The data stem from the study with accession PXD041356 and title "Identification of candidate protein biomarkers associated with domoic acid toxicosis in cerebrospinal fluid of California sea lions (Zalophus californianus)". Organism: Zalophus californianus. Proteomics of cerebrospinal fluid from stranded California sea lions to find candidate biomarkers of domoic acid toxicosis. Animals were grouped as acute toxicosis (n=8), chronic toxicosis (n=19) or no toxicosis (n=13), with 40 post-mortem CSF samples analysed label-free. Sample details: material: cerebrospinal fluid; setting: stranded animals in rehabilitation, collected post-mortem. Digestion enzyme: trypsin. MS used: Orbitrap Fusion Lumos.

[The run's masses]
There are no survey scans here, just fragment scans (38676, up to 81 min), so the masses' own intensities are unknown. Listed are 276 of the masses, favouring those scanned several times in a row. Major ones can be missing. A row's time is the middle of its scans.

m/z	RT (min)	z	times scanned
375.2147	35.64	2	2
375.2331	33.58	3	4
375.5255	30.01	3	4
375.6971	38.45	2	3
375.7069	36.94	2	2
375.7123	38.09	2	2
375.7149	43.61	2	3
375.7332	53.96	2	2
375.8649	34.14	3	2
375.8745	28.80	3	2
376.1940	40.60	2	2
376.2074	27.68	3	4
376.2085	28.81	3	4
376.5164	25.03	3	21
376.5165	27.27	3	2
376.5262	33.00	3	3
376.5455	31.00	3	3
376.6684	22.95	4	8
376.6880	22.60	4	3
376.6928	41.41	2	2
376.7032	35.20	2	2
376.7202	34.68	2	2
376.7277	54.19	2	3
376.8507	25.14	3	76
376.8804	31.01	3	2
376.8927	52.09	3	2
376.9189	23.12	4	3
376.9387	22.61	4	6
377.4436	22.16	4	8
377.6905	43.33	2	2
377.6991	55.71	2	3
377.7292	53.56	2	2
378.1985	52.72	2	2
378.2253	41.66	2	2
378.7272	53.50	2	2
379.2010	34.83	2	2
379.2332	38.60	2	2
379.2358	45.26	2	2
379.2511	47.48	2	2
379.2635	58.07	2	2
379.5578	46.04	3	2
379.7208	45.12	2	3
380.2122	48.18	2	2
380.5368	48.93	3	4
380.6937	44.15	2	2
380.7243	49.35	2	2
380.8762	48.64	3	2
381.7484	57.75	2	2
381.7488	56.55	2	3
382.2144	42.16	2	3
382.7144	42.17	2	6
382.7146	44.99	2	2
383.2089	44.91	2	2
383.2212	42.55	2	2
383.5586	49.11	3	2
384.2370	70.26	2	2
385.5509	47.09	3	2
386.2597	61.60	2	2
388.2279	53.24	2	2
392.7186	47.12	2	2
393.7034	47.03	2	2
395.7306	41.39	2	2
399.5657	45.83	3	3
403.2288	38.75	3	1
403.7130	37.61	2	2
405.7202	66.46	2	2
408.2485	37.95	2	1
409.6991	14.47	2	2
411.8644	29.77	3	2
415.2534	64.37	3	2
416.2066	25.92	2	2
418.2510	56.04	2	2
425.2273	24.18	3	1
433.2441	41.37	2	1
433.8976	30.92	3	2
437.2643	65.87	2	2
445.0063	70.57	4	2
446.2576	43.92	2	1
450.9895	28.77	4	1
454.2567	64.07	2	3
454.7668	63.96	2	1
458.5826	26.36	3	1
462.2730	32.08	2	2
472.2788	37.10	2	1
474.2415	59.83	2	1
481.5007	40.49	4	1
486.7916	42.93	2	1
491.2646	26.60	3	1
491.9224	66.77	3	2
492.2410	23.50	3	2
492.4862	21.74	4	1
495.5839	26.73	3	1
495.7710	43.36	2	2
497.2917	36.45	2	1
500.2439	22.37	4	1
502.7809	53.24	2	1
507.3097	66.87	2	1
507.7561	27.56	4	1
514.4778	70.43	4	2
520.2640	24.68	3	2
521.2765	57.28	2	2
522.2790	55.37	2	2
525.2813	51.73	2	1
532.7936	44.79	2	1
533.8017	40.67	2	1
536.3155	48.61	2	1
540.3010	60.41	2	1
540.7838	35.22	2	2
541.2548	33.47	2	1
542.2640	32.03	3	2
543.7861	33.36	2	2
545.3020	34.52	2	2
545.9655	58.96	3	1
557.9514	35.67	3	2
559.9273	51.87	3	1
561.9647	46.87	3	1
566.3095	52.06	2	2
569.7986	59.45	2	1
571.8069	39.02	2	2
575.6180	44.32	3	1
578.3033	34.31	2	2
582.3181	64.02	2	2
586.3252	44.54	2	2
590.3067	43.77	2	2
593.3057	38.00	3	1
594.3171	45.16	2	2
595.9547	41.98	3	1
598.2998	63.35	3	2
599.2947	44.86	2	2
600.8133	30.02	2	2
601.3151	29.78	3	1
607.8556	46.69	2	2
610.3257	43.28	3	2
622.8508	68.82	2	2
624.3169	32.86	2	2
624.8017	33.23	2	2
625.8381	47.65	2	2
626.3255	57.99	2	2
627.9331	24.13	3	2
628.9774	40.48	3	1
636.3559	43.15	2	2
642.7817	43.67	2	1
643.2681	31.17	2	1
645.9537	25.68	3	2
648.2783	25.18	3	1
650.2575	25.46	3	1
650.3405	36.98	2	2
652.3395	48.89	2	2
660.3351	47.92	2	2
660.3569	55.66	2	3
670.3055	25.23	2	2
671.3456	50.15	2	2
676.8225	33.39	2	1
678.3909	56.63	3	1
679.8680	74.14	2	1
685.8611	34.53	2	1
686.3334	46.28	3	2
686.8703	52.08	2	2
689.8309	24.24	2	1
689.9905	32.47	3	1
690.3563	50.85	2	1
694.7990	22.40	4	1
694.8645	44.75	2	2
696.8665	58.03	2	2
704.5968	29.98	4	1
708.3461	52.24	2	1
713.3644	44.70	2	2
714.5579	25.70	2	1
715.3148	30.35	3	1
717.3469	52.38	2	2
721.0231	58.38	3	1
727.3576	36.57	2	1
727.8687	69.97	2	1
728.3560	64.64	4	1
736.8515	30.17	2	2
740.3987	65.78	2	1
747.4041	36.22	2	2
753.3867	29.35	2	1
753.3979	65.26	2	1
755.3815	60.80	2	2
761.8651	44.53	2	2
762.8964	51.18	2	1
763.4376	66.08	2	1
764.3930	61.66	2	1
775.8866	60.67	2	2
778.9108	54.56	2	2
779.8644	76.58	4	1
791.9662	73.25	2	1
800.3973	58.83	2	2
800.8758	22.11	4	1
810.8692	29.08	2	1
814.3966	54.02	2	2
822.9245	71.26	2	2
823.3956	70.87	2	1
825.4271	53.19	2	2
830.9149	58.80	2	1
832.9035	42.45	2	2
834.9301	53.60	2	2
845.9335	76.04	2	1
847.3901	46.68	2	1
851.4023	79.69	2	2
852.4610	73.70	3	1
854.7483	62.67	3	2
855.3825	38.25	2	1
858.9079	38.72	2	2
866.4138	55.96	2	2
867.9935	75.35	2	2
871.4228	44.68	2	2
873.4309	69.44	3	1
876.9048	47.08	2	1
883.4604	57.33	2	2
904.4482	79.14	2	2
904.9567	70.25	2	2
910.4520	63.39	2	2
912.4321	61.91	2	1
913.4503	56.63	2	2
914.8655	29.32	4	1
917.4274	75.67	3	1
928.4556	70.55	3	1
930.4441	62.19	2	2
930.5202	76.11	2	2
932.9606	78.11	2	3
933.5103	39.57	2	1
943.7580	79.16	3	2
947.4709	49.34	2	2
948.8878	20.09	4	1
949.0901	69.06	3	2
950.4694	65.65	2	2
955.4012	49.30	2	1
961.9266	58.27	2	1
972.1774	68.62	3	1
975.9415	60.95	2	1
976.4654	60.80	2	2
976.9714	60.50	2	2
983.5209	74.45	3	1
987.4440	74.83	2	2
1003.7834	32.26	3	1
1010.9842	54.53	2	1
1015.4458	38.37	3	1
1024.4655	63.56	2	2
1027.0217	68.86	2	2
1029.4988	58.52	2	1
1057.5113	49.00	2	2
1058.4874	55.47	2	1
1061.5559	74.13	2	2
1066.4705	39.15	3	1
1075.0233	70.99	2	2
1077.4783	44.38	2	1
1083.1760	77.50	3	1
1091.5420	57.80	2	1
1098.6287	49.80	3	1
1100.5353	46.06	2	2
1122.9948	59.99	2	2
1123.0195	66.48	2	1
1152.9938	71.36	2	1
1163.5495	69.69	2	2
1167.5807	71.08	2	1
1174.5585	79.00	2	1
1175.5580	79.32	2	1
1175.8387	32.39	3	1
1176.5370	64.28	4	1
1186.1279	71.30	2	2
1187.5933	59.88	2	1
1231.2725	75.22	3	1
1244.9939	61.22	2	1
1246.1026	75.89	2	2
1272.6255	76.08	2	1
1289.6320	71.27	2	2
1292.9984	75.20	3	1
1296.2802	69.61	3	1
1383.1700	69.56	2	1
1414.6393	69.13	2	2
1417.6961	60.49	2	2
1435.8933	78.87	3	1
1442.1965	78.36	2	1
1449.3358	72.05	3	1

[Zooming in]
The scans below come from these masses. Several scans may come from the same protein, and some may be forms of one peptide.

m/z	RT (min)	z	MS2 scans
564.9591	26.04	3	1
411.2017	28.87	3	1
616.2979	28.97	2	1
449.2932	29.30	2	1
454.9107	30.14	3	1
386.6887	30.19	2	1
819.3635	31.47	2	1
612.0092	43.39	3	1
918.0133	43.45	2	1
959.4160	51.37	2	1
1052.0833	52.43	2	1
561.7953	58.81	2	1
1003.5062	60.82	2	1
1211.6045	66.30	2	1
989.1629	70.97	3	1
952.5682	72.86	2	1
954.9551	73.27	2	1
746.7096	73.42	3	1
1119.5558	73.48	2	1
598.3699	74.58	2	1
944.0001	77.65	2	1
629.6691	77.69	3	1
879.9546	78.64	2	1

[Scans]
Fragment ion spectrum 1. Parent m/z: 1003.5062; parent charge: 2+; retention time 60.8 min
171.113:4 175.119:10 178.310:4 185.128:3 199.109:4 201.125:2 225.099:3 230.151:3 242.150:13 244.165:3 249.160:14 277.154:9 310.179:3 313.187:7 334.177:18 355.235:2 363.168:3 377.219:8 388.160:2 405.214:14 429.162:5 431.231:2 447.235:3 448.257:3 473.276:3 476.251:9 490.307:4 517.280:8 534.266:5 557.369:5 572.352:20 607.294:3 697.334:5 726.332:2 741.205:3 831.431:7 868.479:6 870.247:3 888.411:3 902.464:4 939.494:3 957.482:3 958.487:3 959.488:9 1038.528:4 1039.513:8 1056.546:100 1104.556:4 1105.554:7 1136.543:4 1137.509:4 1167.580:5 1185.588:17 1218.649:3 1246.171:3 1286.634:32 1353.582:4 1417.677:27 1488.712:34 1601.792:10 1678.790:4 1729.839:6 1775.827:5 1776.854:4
Candidate sequences:
1) YIGAIAMTEPGAGSDLQGVR (prob. 99%)
Source protein: Long-chain specific acyl-CoA dehydrogenase, mitochondrial (ACADL, A0A6J2CJV1)
Labelled peaks: 175.119 (y1); 572.352 (y5); 831.431 (y8); 902.464 (y9); 959.488 (y10); 1056.546 (y11); 1185.588 (y12); 1286.634 (y13); 1417.677 (y14); 1488.712 (y15); 1601.792 (y16); 1729.839 (y18); 277.154 (b2); 334.177 (b3); 405.214 (b4); 1038.528 (y11-H2O); 1039.513 (y11-NH3); 1167.580 (y12-H2O); 249.160 (a2); 377.219 (a4); 171.113 (int. IG); 185.128 (int. AI); 242.150 (int. LQ); 313.187 (int. GAIA); 355.235 (int. IGAI)
Looks chimeric with: TKPTDDELFFIYSHYK/2 at m/z 1002.49, with 230.151 (b2); 310.179 (y2); 447.235 (y3); 534.266 (y4); 697.334 (y5); 957.482 (y7); 1104.556 (y8)

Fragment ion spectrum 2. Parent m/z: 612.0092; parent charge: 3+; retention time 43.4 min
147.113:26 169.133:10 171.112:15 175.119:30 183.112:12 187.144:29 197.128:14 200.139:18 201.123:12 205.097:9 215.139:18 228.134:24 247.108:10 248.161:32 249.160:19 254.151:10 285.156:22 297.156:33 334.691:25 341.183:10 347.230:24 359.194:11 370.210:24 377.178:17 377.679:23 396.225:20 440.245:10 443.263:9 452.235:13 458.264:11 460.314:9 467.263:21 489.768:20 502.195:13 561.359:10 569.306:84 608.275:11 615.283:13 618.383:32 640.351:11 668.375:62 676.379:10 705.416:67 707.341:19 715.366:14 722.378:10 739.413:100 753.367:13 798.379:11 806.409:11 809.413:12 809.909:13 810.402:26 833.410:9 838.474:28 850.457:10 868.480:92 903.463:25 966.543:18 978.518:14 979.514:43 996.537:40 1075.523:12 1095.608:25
Candidate sequences:
1) SGKPAQVAVQYSGTLVTK (prob. 99%)
Source protein: Alpha-2-macroglobulin (LOC113922167, A0A6J2D0A8)
Labelled peaks: 147.113 (y1); 248.161 (y2); 347.230 (y3); 460.314 (y4); 561.359 (y5); 618.383 (y6); 705.416 (y7); 868.480 (y8); 996.537 (y9); 1095.608 (y10); 370.210 (b4); 569.306 (b6); 285.156 (b6^2); 668.375 (b7); 334.691 (b7^2); 739.413 (b8); 838.474 (b9); 966.543 (b10); 979.514 (y9-NH3); 489.768 (y9-H2O^2); 171.112 (int. VA); 183.112 (int. VT-H2O); 187.144 (int. TL-CO); 197.128 (int. TL-H2O); 200.139 (int. QV-CO); 201.123 (int. VT); 215.139 (int. TL); 228.134 (int. QV); 297.156 (int. PAQ); 359.194 (int. SGTL); 396.225 (int. PAQV); 467.263 (int. PAQVA)

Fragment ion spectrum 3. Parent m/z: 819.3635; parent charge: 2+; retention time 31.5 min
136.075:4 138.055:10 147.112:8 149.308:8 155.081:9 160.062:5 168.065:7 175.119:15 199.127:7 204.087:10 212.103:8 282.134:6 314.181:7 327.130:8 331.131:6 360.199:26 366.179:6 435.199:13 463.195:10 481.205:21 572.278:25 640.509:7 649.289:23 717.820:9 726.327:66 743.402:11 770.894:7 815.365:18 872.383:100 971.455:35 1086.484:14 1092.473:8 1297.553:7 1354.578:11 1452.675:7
Candidate sequences:
1) GEPGPNDVGGGEPDGGAR (prob. 99%)
Source protein: La-related protein 1 isoform X1 (LARP1, A0A6J2E1M9)
Labelled peaks: 175.119 (y1); 360.199 (y4); 572.278 (y6); 815.365 (y9); 872.383 (y10); 971.455 (y11); 1086.484 (y12); 1297.553 (y14); 649.289 (y14^2); 1354.578 (y15); 726.327 (y16^2); 717.820 (y16-NH3^2); 155.081 (int. PG); 212.103 (int. PN); 327.130 (int. PND); 366.179 (int. PGPN); 481.205 (int. PGPND)

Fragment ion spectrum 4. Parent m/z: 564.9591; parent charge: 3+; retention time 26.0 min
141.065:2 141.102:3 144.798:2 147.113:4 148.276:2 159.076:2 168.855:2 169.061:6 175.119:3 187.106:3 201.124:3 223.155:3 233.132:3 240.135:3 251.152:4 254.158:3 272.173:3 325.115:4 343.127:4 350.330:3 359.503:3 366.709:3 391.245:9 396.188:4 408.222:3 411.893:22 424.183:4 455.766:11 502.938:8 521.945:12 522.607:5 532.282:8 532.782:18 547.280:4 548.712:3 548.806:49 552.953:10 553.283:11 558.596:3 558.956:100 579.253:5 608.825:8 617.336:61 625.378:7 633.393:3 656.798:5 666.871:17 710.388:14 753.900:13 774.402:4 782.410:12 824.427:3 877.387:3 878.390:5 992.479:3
Candidate sequences:
1) EGSSVHWERPQKPR (prob. 99%)
Source protein: Alpha-2-macroglobulin (LOC113922167, A0A6J2D0A8)
Labelled peaks: 175.119 (y1); 272.173 (y2); 625.378 (y5); 391.245 (y6^2); 455.766 (y7^2); 548.806 (y8^2); 617.336 (y9^2); 666.871 (y10^2); 710.388 (y11^2); 753.900 (y12^2); 502.938 (y12^3); 782.410 (y13^2); 521.945 (y13^3); 608.825 (y9-NH3^2); 169.061 (b2-H2O); 343.127 (b4-H2O); 579.253 (b6-H2O); 159.076 (a2); 558.956 (precursor-H2O^3)

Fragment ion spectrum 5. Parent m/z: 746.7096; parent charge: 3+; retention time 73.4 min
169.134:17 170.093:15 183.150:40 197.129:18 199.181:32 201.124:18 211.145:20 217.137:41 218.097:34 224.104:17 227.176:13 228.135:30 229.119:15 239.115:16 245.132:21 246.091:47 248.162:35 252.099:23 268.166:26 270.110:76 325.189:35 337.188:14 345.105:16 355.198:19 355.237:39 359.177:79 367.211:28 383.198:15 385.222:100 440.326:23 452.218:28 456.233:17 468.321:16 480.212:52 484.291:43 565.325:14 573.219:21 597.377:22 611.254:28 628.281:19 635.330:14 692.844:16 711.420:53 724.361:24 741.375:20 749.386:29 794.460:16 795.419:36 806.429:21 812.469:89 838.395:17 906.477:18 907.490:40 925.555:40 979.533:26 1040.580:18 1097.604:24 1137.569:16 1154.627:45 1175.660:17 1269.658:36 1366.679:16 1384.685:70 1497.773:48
Candidate sequences:
1) DGPLNMILDDGGDLTNLVHTK (prob. 99%)
Source protein: Adenosylhomocysteinase (AHCY, A0A6J2FE04)
Labelled peaks: 248.162 (y2); 385.222 (y3); 484.291 (y4); 597.377 (y5); 711.420 (y6); 812.469 (y7); 925.555 (y8); 1040.580 (y9); 1097.604 (y10); 1154.627 (y11); 1269.658 (y12); 635.330 (y12^2); 1384.685 (y13); 692.844 (y13^2); 1497.773 (y14); 749.386 (y14^2); 270.110 (b3); 383.198 (b4); 628.281 (b6); 741.375 (b7); 367.211 (y3-H2O); 794.460 (y7-H2O); 1366.679 (y13-H2O); 252.099 (b3-H2O); 480.212 (b5-NH3); 611.254 (b6-NH3); 355.198 (a4); 183.150 (int. PL-CO); 199.181 (int. IL-CO); 201.124 (int. LD-CO); 211.145 (int. PL); 217.137 (int. MI-CO); 218.097 (int. NM-CO); 227.176 (int. IL); 228.135 (int. LN); 229.119 (int. LD); 239.115 (int. HT); 245.132 (int. MI); 246.091 (int. NM); 268.166 (int. GPL); 325.189 (int. PLN); 345.105 (int. DDGG); 359.177 (int. LNM); 456.233 (int. PLNM)

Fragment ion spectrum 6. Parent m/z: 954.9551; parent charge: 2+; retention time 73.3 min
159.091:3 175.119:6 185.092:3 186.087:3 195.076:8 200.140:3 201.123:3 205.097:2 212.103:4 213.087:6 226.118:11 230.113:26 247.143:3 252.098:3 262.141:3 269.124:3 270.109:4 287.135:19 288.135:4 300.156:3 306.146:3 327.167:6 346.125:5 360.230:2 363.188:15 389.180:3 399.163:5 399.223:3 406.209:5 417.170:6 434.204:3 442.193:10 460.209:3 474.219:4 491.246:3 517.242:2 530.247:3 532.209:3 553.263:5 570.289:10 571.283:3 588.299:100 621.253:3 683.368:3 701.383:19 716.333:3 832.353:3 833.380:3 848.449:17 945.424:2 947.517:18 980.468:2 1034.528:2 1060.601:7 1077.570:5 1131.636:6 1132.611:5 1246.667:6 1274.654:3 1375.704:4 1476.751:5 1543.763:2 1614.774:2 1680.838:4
Candidate sequences: no reliable match
Several fragments fit a peptide of similar m/z: TQGFTEDAIVFLPQTDK/2 at m/z 955.48, with 230.113 (b2); 262.141 (y2); 287.135 (b3); 363.188 (y3); 434.204 (b4); 491.246 (y4); 588.299 (y5); 701.383 (y6); 848.449 (y7); 947.517 (y8); 1060.601 (y9); 1131.636 (y10); 1246.667 (y11); 1375.704 (y12); 1476.751 (y13); 1680.838 (y15)

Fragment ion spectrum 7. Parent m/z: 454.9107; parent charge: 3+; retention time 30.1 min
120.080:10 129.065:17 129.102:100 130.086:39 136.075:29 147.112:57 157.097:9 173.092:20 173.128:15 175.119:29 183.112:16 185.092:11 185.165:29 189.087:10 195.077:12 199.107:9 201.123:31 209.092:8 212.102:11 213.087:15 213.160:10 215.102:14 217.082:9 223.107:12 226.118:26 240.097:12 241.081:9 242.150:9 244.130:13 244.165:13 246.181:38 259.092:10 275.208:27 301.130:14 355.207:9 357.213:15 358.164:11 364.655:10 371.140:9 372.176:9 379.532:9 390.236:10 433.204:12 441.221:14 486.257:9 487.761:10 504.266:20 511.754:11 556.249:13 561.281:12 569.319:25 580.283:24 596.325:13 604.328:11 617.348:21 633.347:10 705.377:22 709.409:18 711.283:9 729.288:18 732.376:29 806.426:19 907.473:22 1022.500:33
Candidate sequences:
1) GAIVDTTTDVDKK (prob. 99%)
Source protein: Dehydrogenase/reductase SDR family member 7B (DHRS7B, A0A6J2FNR4)
Labelled peaks: 147.112 (y1); 275.208 (y2); 390.236 (y3); 604.328 (y5); 705.377 (y6); 806.426 (y7); 907.473 (y8); 1022.500 (y9); 511.754 (y9^2); 561.281 (y10^2); 129.065 (b2); 242.150 (b3); 129.102 (y1-H2O); 130.086 (y1-NH3)

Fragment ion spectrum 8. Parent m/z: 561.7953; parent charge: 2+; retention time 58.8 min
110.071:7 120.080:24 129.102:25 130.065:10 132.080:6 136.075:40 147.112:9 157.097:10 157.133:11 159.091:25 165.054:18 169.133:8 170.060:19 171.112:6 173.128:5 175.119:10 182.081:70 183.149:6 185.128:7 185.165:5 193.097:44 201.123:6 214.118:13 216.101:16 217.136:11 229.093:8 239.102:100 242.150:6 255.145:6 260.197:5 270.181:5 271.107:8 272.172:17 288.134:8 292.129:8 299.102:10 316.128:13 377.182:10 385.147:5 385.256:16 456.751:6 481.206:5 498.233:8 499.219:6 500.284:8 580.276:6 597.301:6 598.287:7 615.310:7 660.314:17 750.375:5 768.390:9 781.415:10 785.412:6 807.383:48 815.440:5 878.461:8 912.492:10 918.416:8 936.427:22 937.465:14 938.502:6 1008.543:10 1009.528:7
Candidate sequences:
1) VNNSSLIGVGY (prob. 99%)
Source protein: Non-selective voltage-gated ion channel VDAC2 (VDAC2, A0A6J2D7H3)
Labelled peaks: 182.081 (y1); 239.102 (y2); 214.118 (b2); 615.310 (b6); 785.412 (b8); 377.182 (y4-H2O); 597.301 (b6-H2O); 598.287 (b6-NH3); 768.390 (b8-NH3); 270.181 (int. IGV); 136.075 (immonium Y)

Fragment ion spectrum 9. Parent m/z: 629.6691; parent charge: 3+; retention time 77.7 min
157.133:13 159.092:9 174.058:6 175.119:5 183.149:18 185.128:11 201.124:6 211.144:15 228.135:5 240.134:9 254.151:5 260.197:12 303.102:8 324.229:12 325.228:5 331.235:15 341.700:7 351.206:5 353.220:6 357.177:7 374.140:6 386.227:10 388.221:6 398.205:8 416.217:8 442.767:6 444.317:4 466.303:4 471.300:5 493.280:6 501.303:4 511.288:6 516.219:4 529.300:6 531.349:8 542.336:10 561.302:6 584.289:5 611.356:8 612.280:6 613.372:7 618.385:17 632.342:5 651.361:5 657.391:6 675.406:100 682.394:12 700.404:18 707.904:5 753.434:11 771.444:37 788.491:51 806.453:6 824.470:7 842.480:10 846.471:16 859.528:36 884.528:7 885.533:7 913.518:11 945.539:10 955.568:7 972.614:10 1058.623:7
Candidate sequences:
1) (+42.01)-MEAVLNELVSVEDLRK (prob. 90%)
Source protein: Mitochondrial fission 1 protein (FIS1, A0A6J2EFT0)
Labelled peaks: 846.471 (y7); 945.539 (y8); 1058.623 (y9); 651.361 (y11^2); 707.904 (y12^2); 174.058 (b1); 303.102 (b2); 374.140 (b3)
Looks chimeric with: AAPILFASAALALGSSLALK/3 at m/z 629.05, with 240.134 (b3); 260.197 (y2); 331.235 (y3); 353.220 (b4); 444.317 (y4); 466.303 (b5); 531.349 (y5); 613.372 (b6); 618.385 (y6); 675.406 (y7); 771.444 (b8); 788.491 (y8); 842.480 (b9); 859.528 (y9); 913.518 (b10); 972.614 (y10)

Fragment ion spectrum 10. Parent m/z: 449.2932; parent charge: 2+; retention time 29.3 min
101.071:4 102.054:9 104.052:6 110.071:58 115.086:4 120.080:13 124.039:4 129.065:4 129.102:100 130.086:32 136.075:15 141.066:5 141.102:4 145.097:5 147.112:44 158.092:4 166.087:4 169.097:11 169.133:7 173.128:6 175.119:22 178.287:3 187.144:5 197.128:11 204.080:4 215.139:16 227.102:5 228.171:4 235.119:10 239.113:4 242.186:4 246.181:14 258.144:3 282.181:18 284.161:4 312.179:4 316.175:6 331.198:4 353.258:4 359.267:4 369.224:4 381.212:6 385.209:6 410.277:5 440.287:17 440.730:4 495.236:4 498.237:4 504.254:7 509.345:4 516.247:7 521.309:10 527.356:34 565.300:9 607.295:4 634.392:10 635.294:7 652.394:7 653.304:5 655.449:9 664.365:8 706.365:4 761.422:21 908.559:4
Candidate sequences:
1) ELKPAIVK (prob. 99%)
Source protein: Alpha-2-macroglobulin (LOC113922167, A0A6J2D0A8)
Labelled peaks: 147.112 (y1); 246.181 (y2); 359.267 (y3); 527.356 (y5); 655.449 (y6); 652.394 (b6); 129.102 (y1-H2O); 130.086 (y1-NH3); 228.171 (y2-H2O); 521.309 (b5-H2O); 634.392 (b6-H2O); 102.054 (a1); 215.139 (a2); 440.287 (precursor-H2O^2); 282.181 (int. PAI); 410.277 (int. LKPA)

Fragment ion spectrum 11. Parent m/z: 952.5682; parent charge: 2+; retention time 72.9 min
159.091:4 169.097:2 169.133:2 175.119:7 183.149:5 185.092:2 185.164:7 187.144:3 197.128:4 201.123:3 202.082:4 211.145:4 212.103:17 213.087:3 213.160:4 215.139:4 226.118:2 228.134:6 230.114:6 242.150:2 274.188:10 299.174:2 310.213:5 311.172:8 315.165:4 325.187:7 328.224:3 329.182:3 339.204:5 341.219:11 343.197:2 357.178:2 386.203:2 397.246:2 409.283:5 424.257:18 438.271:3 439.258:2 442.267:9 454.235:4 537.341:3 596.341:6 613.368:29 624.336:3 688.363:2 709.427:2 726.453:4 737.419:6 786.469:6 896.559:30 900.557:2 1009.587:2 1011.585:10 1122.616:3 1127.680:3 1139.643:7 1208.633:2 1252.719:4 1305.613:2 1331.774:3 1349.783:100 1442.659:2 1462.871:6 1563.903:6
Candidate sequences:
1) IVQTLPLQDGLIPLEVR (prob. 99%)
Source protein: Methanethiol oxidase (SELENBP1, A0A6J2AYJ4)
Labelled peaks: 175.119 (y1); 274.188 (y2); 613.368 (y5); 726.453 (y6); 896.559 (y8); 1011.585 (y9); 1139.643 (y10); 1252.719 (y11); 1349.783 (y12); 1462.871 (y13); 1563.903 (y14); 213.160 (b2); 341.219 (b3); 442.267 (b4); 386.203 (y3-NH3); 596.341 (y5-NH3); 709.427 (y6-NH3); 1122.616 (y10-NH3); 1331.774 (y12-H2O); 424.257 (b4-H2O); 537.341 (b5-H2O); 185.164 (a2); 183.149 (int. LP-CO); 187.144 (int. TL-CO); 197.128 (int. TL-H2O); 211.145 (int. LP); 212.103 (int. QT-H2O); 215.139 (int. TL); 228.134 (int. VQ); 230.114 (int. QT); 242.150 (int. LQ); 311.172 (int. VQT-H2O); 325.187 (int. QTL-H2O); 329.182 (int. VQT); 339.204 (int. PLQ); 343.197 (int. QTL); 357.178 (int. LQD); 439.258 (int. PLEV); 624.336 (int. PLQDGL)

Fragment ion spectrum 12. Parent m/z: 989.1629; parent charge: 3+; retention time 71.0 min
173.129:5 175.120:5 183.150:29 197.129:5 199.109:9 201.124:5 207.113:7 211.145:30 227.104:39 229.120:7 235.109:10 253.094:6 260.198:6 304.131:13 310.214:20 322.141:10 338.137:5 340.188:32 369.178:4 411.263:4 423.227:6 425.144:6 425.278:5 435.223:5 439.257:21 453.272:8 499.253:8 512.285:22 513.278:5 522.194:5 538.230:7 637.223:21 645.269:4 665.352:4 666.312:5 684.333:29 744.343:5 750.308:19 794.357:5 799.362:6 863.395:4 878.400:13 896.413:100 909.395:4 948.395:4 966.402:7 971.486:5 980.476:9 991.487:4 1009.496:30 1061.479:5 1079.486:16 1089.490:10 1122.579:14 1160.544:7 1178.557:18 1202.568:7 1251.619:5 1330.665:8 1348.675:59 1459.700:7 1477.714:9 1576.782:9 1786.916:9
Candidate sequences: not identified

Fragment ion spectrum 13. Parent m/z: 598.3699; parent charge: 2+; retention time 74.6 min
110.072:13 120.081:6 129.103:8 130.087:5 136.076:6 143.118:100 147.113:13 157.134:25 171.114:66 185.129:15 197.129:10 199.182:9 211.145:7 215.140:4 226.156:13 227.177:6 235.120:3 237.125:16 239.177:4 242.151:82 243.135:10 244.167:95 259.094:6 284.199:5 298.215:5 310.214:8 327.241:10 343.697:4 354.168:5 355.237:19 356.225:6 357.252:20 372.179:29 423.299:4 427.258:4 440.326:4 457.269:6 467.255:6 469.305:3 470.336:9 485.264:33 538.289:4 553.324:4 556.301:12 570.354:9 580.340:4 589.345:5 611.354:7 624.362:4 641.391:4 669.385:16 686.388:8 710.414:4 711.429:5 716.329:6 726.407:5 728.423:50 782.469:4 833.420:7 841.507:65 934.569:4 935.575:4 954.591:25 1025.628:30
Candidate sequences:
1) GIALLEELLPK (prob. 99%)
Source protein: Mitochondrial fission 1 protein (FIS1, A0A6J2EFT0)
Labelled peaks: 147.113 (y1); 244.167 (y2); 357.252 (y3); 470.336 (y4); 728.423 (y6); 841.507 (y7); 954.591 (y8); 1025.628 (y9); 171.114 (b2); 242.151 (b3); 355.237 (b4); 726.407 (b7); 129.103 (y1-H2O); 130.087 (y1-NH3); 226.156 (y2-H2O); 710.414 (y6-H2O); 934.569 (b9-H2O); 143.118 (a2); 327.241 (a4); 157.134 (int. IA-CO); 185.129 (int. IA); 199.182 (int. LL-CO); 211.145 (int. LP); 215.140 (int. LE-CO); 227.177 (int. LL); 243.135 (int. LE); 259.094 (int. EE); 298.215 (int. IAL); 354.168 (int. LEE-H2O); 372.179 (int. LEE); 427.258 (int. ALLE); 485.264 (int. LLEE); 935.575 (b9-H2O 13C)

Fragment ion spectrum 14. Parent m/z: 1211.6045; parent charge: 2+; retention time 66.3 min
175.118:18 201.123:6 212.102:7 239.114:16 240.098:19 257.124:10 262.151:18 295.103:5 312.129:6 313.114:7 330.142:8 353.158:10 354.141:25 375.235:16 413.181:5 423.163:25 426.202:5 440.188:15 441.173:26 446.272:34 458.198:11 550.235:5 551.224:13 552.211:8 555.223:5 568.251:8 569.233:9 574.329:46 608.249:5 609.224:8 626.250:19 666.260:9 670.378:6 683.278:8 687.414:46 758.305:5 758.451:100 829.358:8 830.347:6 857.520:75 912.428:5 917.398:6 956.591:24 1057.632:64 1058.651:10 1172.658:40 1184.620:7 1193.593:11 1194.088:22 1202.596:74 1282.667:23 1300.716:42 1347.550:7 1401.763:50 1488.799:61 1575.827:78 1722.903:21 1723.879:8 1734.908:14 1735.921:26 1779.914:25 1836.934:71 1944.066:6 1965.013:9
Candidate sequences:
1) QQNSQGGFSSTQDTVVALQALSR (prob. 99%)
Source protein: Alpha-2-macroglobulin (LOC113922167, A0A6J2D0A8)
Labelled peaks: 175.118 (y1); 262.151 (y2); 375.235 (y3); 446.272 (y4); 574.329 (y5); 687.414 (y6); 758.451 (y7); 857.520 (y8); 956.591 (y9); 1057.632 (y10); 1172.658 (y11); 1300.716 (y12); 1401.763 (y13); 1488.799 (y14); 1575.827 (y15); 1722.903 (y16); 1779.914 (y17); 1836.934 (y18); 1965.013 (y19); 257.124 (b2); 458.198 (b4); 670.378 (y6-NH3); 239.114 (b2-H2O); 240.098 (b2-NH3); 353.158 (b3-H2O); 354.141 (b3-NH3); 440.188 (b4-H2O); 441.173 (b4-NH3); 568.251 (b5-H2O); 569.233 (b5-NH3); 626.250 (b6-NH3); 683.278 (b7-NH3); 829.358 (b8-H2O); 830.347 (b8-NH3); 1347.550 (b13-H2O); 1202.596 (precursor-H2O^2); 201.123 (int. TV); 312.129 (int. QNS-H2O); 330.142 (int. QNS)

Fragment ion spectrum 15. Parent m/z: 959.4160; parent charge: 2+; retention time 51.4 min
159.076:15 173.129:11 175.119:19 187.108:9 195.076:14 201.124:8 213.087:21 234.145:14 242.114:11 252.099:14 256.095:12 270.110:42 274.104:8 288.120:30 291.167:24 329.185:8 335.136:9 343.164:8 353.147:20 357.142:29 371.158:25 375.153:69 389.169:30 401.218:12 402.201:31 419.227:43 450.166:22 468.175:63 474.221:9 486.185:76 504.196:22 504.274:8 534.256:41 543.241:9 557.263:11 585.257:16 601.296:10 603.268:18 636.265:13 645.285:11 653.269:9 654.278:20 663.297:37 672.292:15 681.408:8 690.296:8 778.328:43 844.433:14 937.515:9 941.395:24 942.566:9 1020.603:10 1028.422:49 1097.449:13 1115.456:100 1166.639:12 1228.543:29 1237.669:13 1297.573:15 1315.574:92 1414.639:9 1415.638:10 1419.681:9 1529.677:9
Candidate sequences:
1) (+42.01)-STGTDVSLSSYDEDQGSK (prob. 99%)
Source protein: HIG1 domain family member 1A, mitochondrial (HIGD1A, A0A6J2CE22)
Labelled peaks: 234.145 (y2); 291.167 (y3); 419.227 (y4); 534.256 (y5); 663.297 (y6); 778.328 (y7); 941.395 (y8); 1028.422 (y9); 1115.456 (y10); 1228.543 (y11); 1315.574 (y12); 1414.639 (y13); 1529.677 (y14); 288.120 (b3); 389.169 (b4); 504.196 (b5); 603.268 (b6); 690.296 (b7); 401.218 (y4-H2O); 402.201 (y4-NH3); 645.285 (y6-H2O); 1097.449 (y10-H2O); 1297.573 (y12-H2O); 213.087 (b2-H2O); 270.110 (b3-H2O); 371.158 (b4-H2O); 486.185 (b5-H2O); 585.257 (b6-H2O); 672.292 (b7-H2O); 159.076 (int. TG); 173.129 (int. SL-CO); 187.108 (int. VS); 201.124 (int. SL); 256.095 (int. GTD-H2O); 274.104 (int. GTD); 375.153 (int. TGTD); 1415.638 (y13 13C)

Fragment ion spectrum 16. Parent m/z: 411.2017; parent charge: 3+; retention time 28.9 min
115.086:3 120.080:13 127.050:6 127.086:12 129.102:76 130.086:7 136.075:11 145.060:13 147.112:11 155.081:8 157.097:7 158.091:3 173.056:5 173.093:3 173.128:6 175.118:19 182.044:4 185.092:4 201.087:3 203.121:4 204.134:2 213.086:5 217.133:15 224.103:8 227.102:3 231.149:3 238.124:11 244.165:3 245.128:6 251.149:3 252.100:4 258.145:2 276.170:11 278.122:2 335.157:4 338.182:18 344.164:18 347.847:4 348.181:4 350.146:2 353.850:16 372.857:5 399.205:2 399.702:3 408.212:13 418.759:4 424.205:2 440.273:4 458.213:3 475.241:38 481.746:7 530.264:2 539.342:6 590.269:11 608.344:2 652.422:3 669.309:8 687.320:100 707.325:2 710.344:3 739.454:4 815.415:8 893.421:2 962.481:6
Candidate sequences:
1) DGPFKPDHYR (prob. 99%)
Source protein: Adenosylhomocysteinase (AHCY, A0A6J2FE04)
Labelled peaks: 175.118 (y1); 338.182 (y2); 475.241 (y3); 238.124 (y3^2); 590.269 (y4); 687.320 (y5); 344.164 (y5^2); 815.415 (y6); 408.212 (y6^2); 962.481 (y7); 481.746 (y7^2); 353.850 (y8^3); 372.857 (y9^3); 173.056 (b2); 158.091 (y1-NH3); 458.213 (y3-NH3); 669.309 (y5-H2O); 335.157 (y5-H2O^2); 399.205 (y6-H2O^2); 399.702 (y6-NH3^2); 252.100 (b3-H2O); 145.060 (a2); 127.086 (int. GP-CO); 155.081 (int. GP); 185.092 (int. PD-CO); 213.086 (int. PD); 217.133 (int. PF-CO); 245.128 (int. PF); 276.170 (int. FK); 350.146 (int. PDH); 120.080 (immonium F); 136.075 (immonium Y)

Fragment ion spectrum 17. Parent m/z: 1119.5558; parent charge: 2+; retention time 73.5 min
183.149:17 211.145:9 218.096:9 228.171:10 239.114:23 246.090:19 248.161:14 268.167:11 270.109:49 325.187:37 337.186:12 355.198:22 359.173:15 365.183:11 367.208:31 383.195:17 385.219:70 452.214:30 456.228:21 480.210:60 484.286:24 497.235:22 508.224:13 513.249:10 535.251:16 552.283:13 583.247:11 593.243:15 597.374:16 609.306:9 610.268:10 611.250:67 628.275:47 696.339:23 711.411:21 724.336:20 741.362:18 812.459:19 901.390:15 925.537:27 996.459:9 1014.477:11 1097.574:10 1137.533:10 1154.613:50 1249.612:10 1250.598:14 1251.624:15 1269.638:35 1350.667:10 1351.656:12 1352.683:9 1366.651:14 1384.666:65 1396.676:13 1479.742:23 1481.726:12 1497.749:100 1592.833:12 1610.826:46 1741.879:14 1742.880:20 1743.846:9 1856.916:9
Same neutral mass as scan 5, at another charge and at about the same time. Recurring here: scan 5's y5, y6, y7, y8, y11, y12, y13 and y14.
Candidate sequences:
1) DGPLNMILDDGGDLTNLVHTK (prob. 99%)
Source protein: Adenosylhomocysteinase (AHCY, A0A6J2FE04)
Labelled peaks: 248.161 (y2); 385.219 (y3); 484.286 (y4); 597.374 (y5); 711.411 (y6); 812.459 (y7); 925.537 (y8); 1097.574 (y10); 1154.613 (y11); 1269.638 (y12); 1384.666 (y13); 1497.749 (y14); 1610.826 (y15); 1741.879 (y16); 270.109 (b3); 383.195 (b4); 497.235 (b5); 628.275 (b6); 741.362 (b7); 367.208 (y3-H2O); 1251.624 (y12-H2O); 1366.651 (y13-H2O); 1479.742 (y14-H2O); 1592.833 (y15-H2O); 365.183 (b4-H2O); 480.210 (b5-NH3); 610.268 (b6-H2O); 611.250 (b6-NH3); 724.336 (b7-NH3); 355.198 (a4); 183.149 (int. PL-CO); 211.145 (int. PL); 218.096 (int. NM-CO); 239.114 (int. HT); 246.090 (int. NM); 268.167 (int. GPL); 325.187 (int. PLN); 359.173 (int. LNM); 456.228 (int. PLNM); 1742.880 (y16 13C)

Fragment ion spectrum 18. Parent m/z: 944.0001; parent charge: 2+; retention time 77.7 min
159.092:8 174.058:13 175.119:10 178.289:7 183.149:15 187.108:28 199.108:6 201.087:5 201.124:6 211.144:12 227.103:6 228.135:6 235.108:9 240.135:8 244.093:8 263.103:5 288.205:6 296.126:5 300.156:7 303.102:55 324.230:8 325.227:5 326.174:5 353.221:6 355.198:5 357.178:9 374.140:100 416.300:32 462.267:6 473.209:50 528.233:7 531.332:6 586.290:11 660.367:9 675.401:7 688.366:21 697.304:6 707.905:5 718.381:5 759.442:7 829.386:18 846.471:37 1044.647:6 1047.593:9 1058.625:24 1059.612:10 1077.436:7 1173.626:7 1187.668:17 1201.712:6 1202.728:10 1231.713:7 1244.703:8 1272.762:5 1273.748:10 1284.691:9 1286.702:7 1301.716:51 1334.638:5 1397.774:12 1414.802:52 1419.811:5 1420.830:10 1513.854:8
The same neutral mass as scan 9, in a different charge state and at about the same time. The peaks in common include scan 9's b1, b2, b3, y7, y9 and y12^2.
Candidate sequences:
1) (+42.01)-MEAVLNELVSVEDLRK (prob. 99%)
Source protein: Mitochondrial fission 1 protein (FIS1, A0A6J2EFT0)
Labelled peaks: 416.300 (y3); 531.332 (y4); 660.367 (y5); 759.442 (y6); 846.471 (y7); 1058.625 (y9); 1187.668 (y10); 1301.716 (y11); 1414.802 (y12); 707.905 (y12^2); 1513.854 (y13); 174.058 (b1); 303.102 (b2); 374.140 (b3); 473.209 (b4); 586.290 (b5); 829.386 (b7); 1284.691 (y11-NH3); 1397.774 (y12-NH3); 187.108 (int. VS); 201.087 (int. EA); 228.135 (int. LN); 244.093 (int. NE); 300.156 (int. EAV); 357.178 (int. LNE)

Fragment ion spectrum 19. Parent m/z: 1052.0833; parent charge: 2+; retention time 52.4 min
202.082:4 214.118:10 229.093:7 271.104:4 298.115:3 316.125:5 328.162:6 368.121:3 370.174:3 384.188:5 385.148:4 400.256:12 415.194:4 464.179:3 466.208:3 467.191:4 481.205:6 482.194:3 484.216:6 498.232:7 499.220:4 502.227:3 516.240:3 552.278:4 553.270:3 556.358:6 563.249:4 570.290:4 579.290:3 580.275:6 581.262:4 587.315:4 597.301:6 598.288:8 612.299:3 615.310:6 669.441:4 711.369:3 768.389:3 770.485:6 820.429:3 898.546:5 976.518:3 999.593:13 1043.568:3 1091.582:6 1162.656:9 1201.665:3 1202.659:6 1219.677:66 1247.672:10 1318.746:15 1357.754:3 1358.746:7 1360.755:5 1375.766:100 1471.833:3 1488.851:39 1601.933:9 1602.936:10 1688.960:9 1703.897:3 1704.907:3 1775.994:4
Relative to scan 8, the neutral mass is about 980.58 Da heavier. Shared peaks include that scan's b2 and b6. Moved by the same mass: scan 8's y1 to 1162.656 (y10 here), y2 to 1219.677 (y11 here).
Candidate sequences:
1) VNNSSLIGVGYTQTLRPGVK (prob. 99%)
Source protein: Non-selective voltage-gated ion channel VDAC2 (VDAC2, A0A6J2D7H3)
Labelled peaks: 400.256 (y4); 556.358 (y5); 669.441 (y6); 770.485 (y7); 898.546 (y8); 999.593 (y9); 1162.656 (y10); 1219.677 (y11); 1318.746 (y12); 1375.766 (y13); 1488.851 (y14); 1601.933 (y15); 1688.960 (y16); 1775.994 (y17); 214.118 (b2); 328.162 (b3); 415.194 (b4); 502.227 (b5); 615.310 (b6); 1703.897 (b16); 1201.665 (y11-H2O); 1202.659 (y11-NH3); 1357.754 (y13-H2O); 1358.746 (y13-NH3); 1471.833 (y14-NH3); 484.216 (b5-H2O); 597.301 (b6-H2O); 598.288 (b6-NH3); 711.369 (b7-NH3); 768.389 (b8-NH3); 587.315 (a6); 1043.568 (precursor-NH3^2); 202.082 (int. NS); 229.093 (int. NN); 298.115 (int. NNS-H2O); 316.125 (int. NNS); 1602.936 (y15 13C); 1704.907 (b16 13C)

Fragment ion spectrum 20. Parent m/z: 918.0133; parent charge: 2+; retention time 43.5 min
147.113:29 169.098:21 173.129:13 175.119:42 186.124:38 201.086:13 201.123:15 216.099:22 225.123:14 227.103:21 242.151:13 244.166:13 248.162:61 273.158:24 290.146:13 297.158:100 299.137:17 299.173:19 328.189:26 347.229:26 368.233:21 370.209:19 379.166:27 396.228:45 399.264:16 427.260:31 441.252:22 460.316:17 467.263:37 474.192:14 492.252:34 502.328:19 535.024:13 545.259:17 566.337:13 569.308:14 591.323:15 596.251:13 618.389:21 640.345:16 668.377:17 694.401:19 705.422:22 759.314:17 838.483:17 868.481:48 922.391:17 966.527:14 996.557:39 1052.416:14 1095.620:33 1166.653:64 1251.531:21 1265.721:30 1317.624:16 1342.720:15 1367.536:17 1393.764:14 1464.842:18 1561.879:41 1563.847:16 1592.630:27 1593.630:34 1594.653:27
Candidate sequences:
1) SGKPAQVAVQYSGTLVTK as its M+1 isotope (prob. 99%)
Source protein: Alpha-2-macroglobulin (LOC113922167, A0A6J2D0A8)
Labelled peaks: 147.113 (y1); 248.162 (y2); 347.229 (y3); 460.316 (y4); 618.389 (y6); 705.422 (y7); 868.481 (y8); 996.557 (y9); 1095.620 (y10); 1166.653 (y11); 1265.721 (y12); 1393.764 (y13); 1464.842 (y14); 1561.879 (y15); 273.158 (b3); 370.209 (b4); 441.252 (b5); 569.308 (b6); 668.377 (b7); 838.483 (b9); 966.527 (b10); 297.158 (int. PAQ); 299.173 (int. AQV); 379.166 (int. QYS); 396.228 (int. PAQV); 467.263 (int. PAQVA); 566.337 (int. PAQVAV)

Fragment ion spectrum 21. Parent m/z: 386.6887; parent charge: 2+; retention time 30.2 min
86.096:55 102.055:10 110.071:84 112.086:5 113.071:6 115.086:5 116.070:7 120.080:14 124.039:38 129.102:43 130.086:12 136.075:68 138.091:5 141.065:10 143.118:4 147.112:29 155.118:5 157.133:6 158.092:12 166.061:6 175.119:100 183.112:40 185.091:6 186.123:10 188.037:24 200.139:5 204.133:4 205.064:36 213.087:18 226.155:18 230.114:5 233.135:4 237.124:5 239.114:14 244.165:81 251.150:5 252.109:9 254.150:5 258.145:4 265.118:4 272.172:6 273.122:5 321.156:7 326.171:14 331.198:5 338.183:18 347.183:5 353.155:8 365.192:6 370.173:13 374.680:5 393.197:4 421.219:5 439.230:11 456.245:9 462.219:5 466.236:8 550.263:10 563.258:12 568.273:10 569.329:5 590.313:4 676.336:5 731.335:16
Candidate sequences:
1) TGNHTSR (prob. 65%)
2) another sequence or form (prob. 35%)
Source protein: La-related protein 1 isoform X1 (LARP1, A0A6J2E1M9), if the peptide is right
Labelled peaks: 175.119 (y1); 273.122 (b3); 158.092 (y1-NH3); 141.065 (b2-H2O); 353.155 (int. NHT); 110.071 (immonium H); 112.086 (immonium R-NH3)

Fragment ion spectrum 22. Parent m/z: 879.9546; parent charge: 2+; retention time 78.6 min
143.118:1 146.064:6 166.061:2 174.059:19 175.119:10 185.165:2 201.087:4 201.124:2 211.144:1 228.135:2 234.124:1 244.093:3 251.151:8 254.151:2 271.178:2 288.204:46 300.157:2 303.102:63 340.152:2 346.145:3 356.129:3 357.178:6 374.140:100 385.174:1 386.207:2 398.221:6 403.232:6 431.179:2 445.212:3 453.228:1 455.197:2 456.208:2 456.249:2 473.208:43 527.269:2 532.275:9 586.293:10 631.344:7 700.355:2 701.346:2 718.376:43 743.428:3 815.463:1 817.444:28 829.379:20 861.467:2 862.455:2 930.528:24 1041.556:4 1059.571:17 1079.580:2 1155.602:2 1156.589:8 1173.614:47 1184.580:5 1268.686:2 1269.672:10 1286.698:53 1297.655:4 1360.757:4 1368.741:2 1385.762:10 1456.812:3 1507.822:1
Against scan 9, this peptide measures about 128.09 Da lighter. Shared peaks include scan 9's b1, b2 and b3. Shifted by that mass: scan 9's y7 to 718.376 (y6 here), y8 to 817.444 (y7 here), y9 to 930.528 (y8 here).
Candidate sequences:
1) (+42.01)-MEAVLNELVSVEDLR (prob. 99%)
Source protein: Mitochondrial fission 1 protein (FIS1, A0A6J2EFT0)
Labelled peaks: 175.119 (y1); 288.204 (y2); 403.232 (y3); 532.275 (y4); 631.344 (y5); 718.376 (y6); 817.444 (y7); 930.528 (y8); 1059.571 (y9); 1173.614 (y10); 1286.698 (y11); 1385.762 (y12); 1456.812 (y13); 174.059 (b1); 303.102 (b2); 374.140 (b3); 473.208 (b4); 586.293 (b5); 829.379 (b7); 271.178 (y2-NH3); 386.207 (y3-NH3); 701.346 (y6-NH3); 1041.556 (y9-H2O); 1155.602 (y10-H2O); 1156.589 (y10-NH3); 1268.686 (y11-H2O); 1269.672 (y11-NH3); 1368.741 (y12-NH3); 356.129 (b3-H2O); 455.197 (b4-H2O); 146.064 (a1); 346.145 (a3); 445.212 (a4); 201.087 (int. EA); 228.135 (int. LN); 244.093 (int. NE); 300.157 (int. EAV); 357.178 (int. LNE); 431.179 (int. SVED); 456.249 (int. VLNE)

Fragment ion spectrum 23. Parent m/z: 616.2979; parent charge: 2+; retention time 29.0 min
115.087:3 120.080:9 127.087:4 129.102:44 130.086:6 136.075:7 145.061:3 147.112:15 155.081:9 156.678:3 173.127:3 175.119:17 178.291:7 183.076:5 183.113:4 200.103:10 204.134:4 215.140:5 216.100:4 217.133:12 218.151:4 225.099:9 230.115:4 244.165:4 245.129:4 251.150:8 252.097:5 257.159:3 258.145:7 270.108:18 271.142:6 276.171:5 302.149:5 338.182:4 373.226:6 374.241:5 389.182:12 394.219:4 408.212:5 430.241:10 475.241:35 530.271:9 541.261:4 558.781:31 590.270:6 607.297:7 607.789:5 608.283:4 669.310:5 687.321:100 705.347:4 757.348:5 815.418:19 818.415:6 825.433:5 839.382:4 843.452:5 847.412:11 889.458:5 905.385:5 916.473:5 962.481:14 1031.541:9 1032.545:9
The same neutral mass as scan 16, at another charge and at about the same time. Recurring here: scan 16's y1, y2, y3, y4, y5, y6, y6^2 and y7.
Candidate sequences:
1) DGPFKPDHYR (prob. 99%)
Source protein: Adenosylhomocysteinase (AHCY, A0A6J2FE04)
Labelled peaks: 175.119 (y1); 338.182 (y2); 475.241 (y3); 590.270 (y4); 687.321 (y5); 815.418 (y6); 408.212 (y6^2); 962.481 (y7); 530.271 (y8^2); 558.781 (y9^2); 270.108 (b3); 757.348 (b7); 669.310 (y5-H2O); 252.097 (b3-H2O); 145.061 (a2); 607.297 (precursor-H2O^2); 607.789 (precursor-NH3^2); 127.087 (int. GP-CO); 155.081 (int. GP); 217.133 (int. PF-CO); 245.129 (int. PF); 276.171 (int. FK); 302.149 (int. GPF); 430.241 (int. GPFK); 120.080 (immonium F); 136.075 (immonium Y)

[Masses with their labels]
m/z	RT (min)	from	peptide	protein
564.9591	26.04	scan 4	EGSSVHWERPQKPR	Alpha-2-macroglobulin (A0A6J2D0A8)
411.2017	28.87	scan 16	DGPFKPDHYR	AHCY
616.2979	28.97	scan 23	DGPFKPDHYR	AHCY
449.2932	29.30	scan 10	ELKPAIVK	Alpha-2-macroglobulin (A0A6J2D0A8)
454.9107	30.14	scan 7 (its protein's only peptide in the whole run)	GAIVDTTTDVDKK	DHRS7B (rests on one peptide)
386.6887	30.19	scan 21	TGNHTSR (uncertain)	LARP1, if the peptide is right
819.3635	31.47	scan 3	GEPGPNDVGGGEPDGGAR	LARP1
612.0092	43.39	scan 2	SGKPAQVAVQYSGTLVTK	Alpha-2-macroglobulin (A0A6J2D0A8)
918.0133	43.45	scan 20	SGKPAQVAVQYSGTLVTK as its M+1 isotope	Alpha-2-macroglobulin (A0A6J2D0A8)
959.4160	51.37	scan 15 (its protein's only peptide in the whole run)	(+42.01)-STGTDVSLSSYDEDQGSK	HIGD1A (rests on one peptide)
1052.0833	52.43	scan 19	VNNSSLIGVGYTQTLRPGVK	VDAC2
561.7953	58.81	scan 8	VNNSSLIGVGY	VDAC2
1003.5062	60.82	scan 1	YIGAIAMTEPGAGSDLQGVR	ACADL
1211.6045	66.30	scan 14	QQNSQGGFSSTQDTVVALQALSR	Alpha-2-macroglobulin (A0A6J2D0A8)
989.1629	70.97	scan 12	no label	-
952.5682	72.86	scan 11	IVQTLPLQDGLIPLEVR	SELENBP1
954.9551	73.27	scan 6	no label	-
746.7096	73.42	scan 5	DGPLNMILDDGGDLTNLVHTK	AHCY
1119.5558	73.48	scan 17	DGPLNMILDDGGDLTNLVHTK	AHCY
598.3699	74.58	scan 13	GIALLEELLPK	FIS1
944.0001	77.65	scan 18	(+42.01)-MEAVLNELVSVEDLRK	FIS1
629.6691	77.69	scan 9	(+42.01)-MEAVLNELVSVEDLRK	FIS1
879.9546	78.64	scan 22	(+42.01)-MEAVLNELVSVEDLR	FIS1

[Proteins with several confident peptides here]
- Scans 2, 4, 10, 14 and 20: 4 peptides of Alpha-2-macroglobulin (LOC113922167, A0A6J2D0A8). These scans cover residues 1178-1191, 1242-1264, 1273-1290 and 1442-1449 of its 1480 residues.
- Scans 5, 16, 17 and 23: 2 peptides of Adenosylhomocysteinase (AHCY, A0A6J2FE04). These scans cover residues 122-142 and 422-431 of its 432 residues.
- Scans 8 and 19: 2 peptides of Non-selective voltage-gated ion channel VDAC2 (VDAC2, A0A6J2D7H3). These scans cover residues 248-267 of its 294 residues.
- Scans 9, 13, 18 and 22: 3 peptides of Mitochondrial fission 1 protein (FIS1, A0A6J2EFT0). These scans cover residues 1-16 and 54-64 of its 152 residues.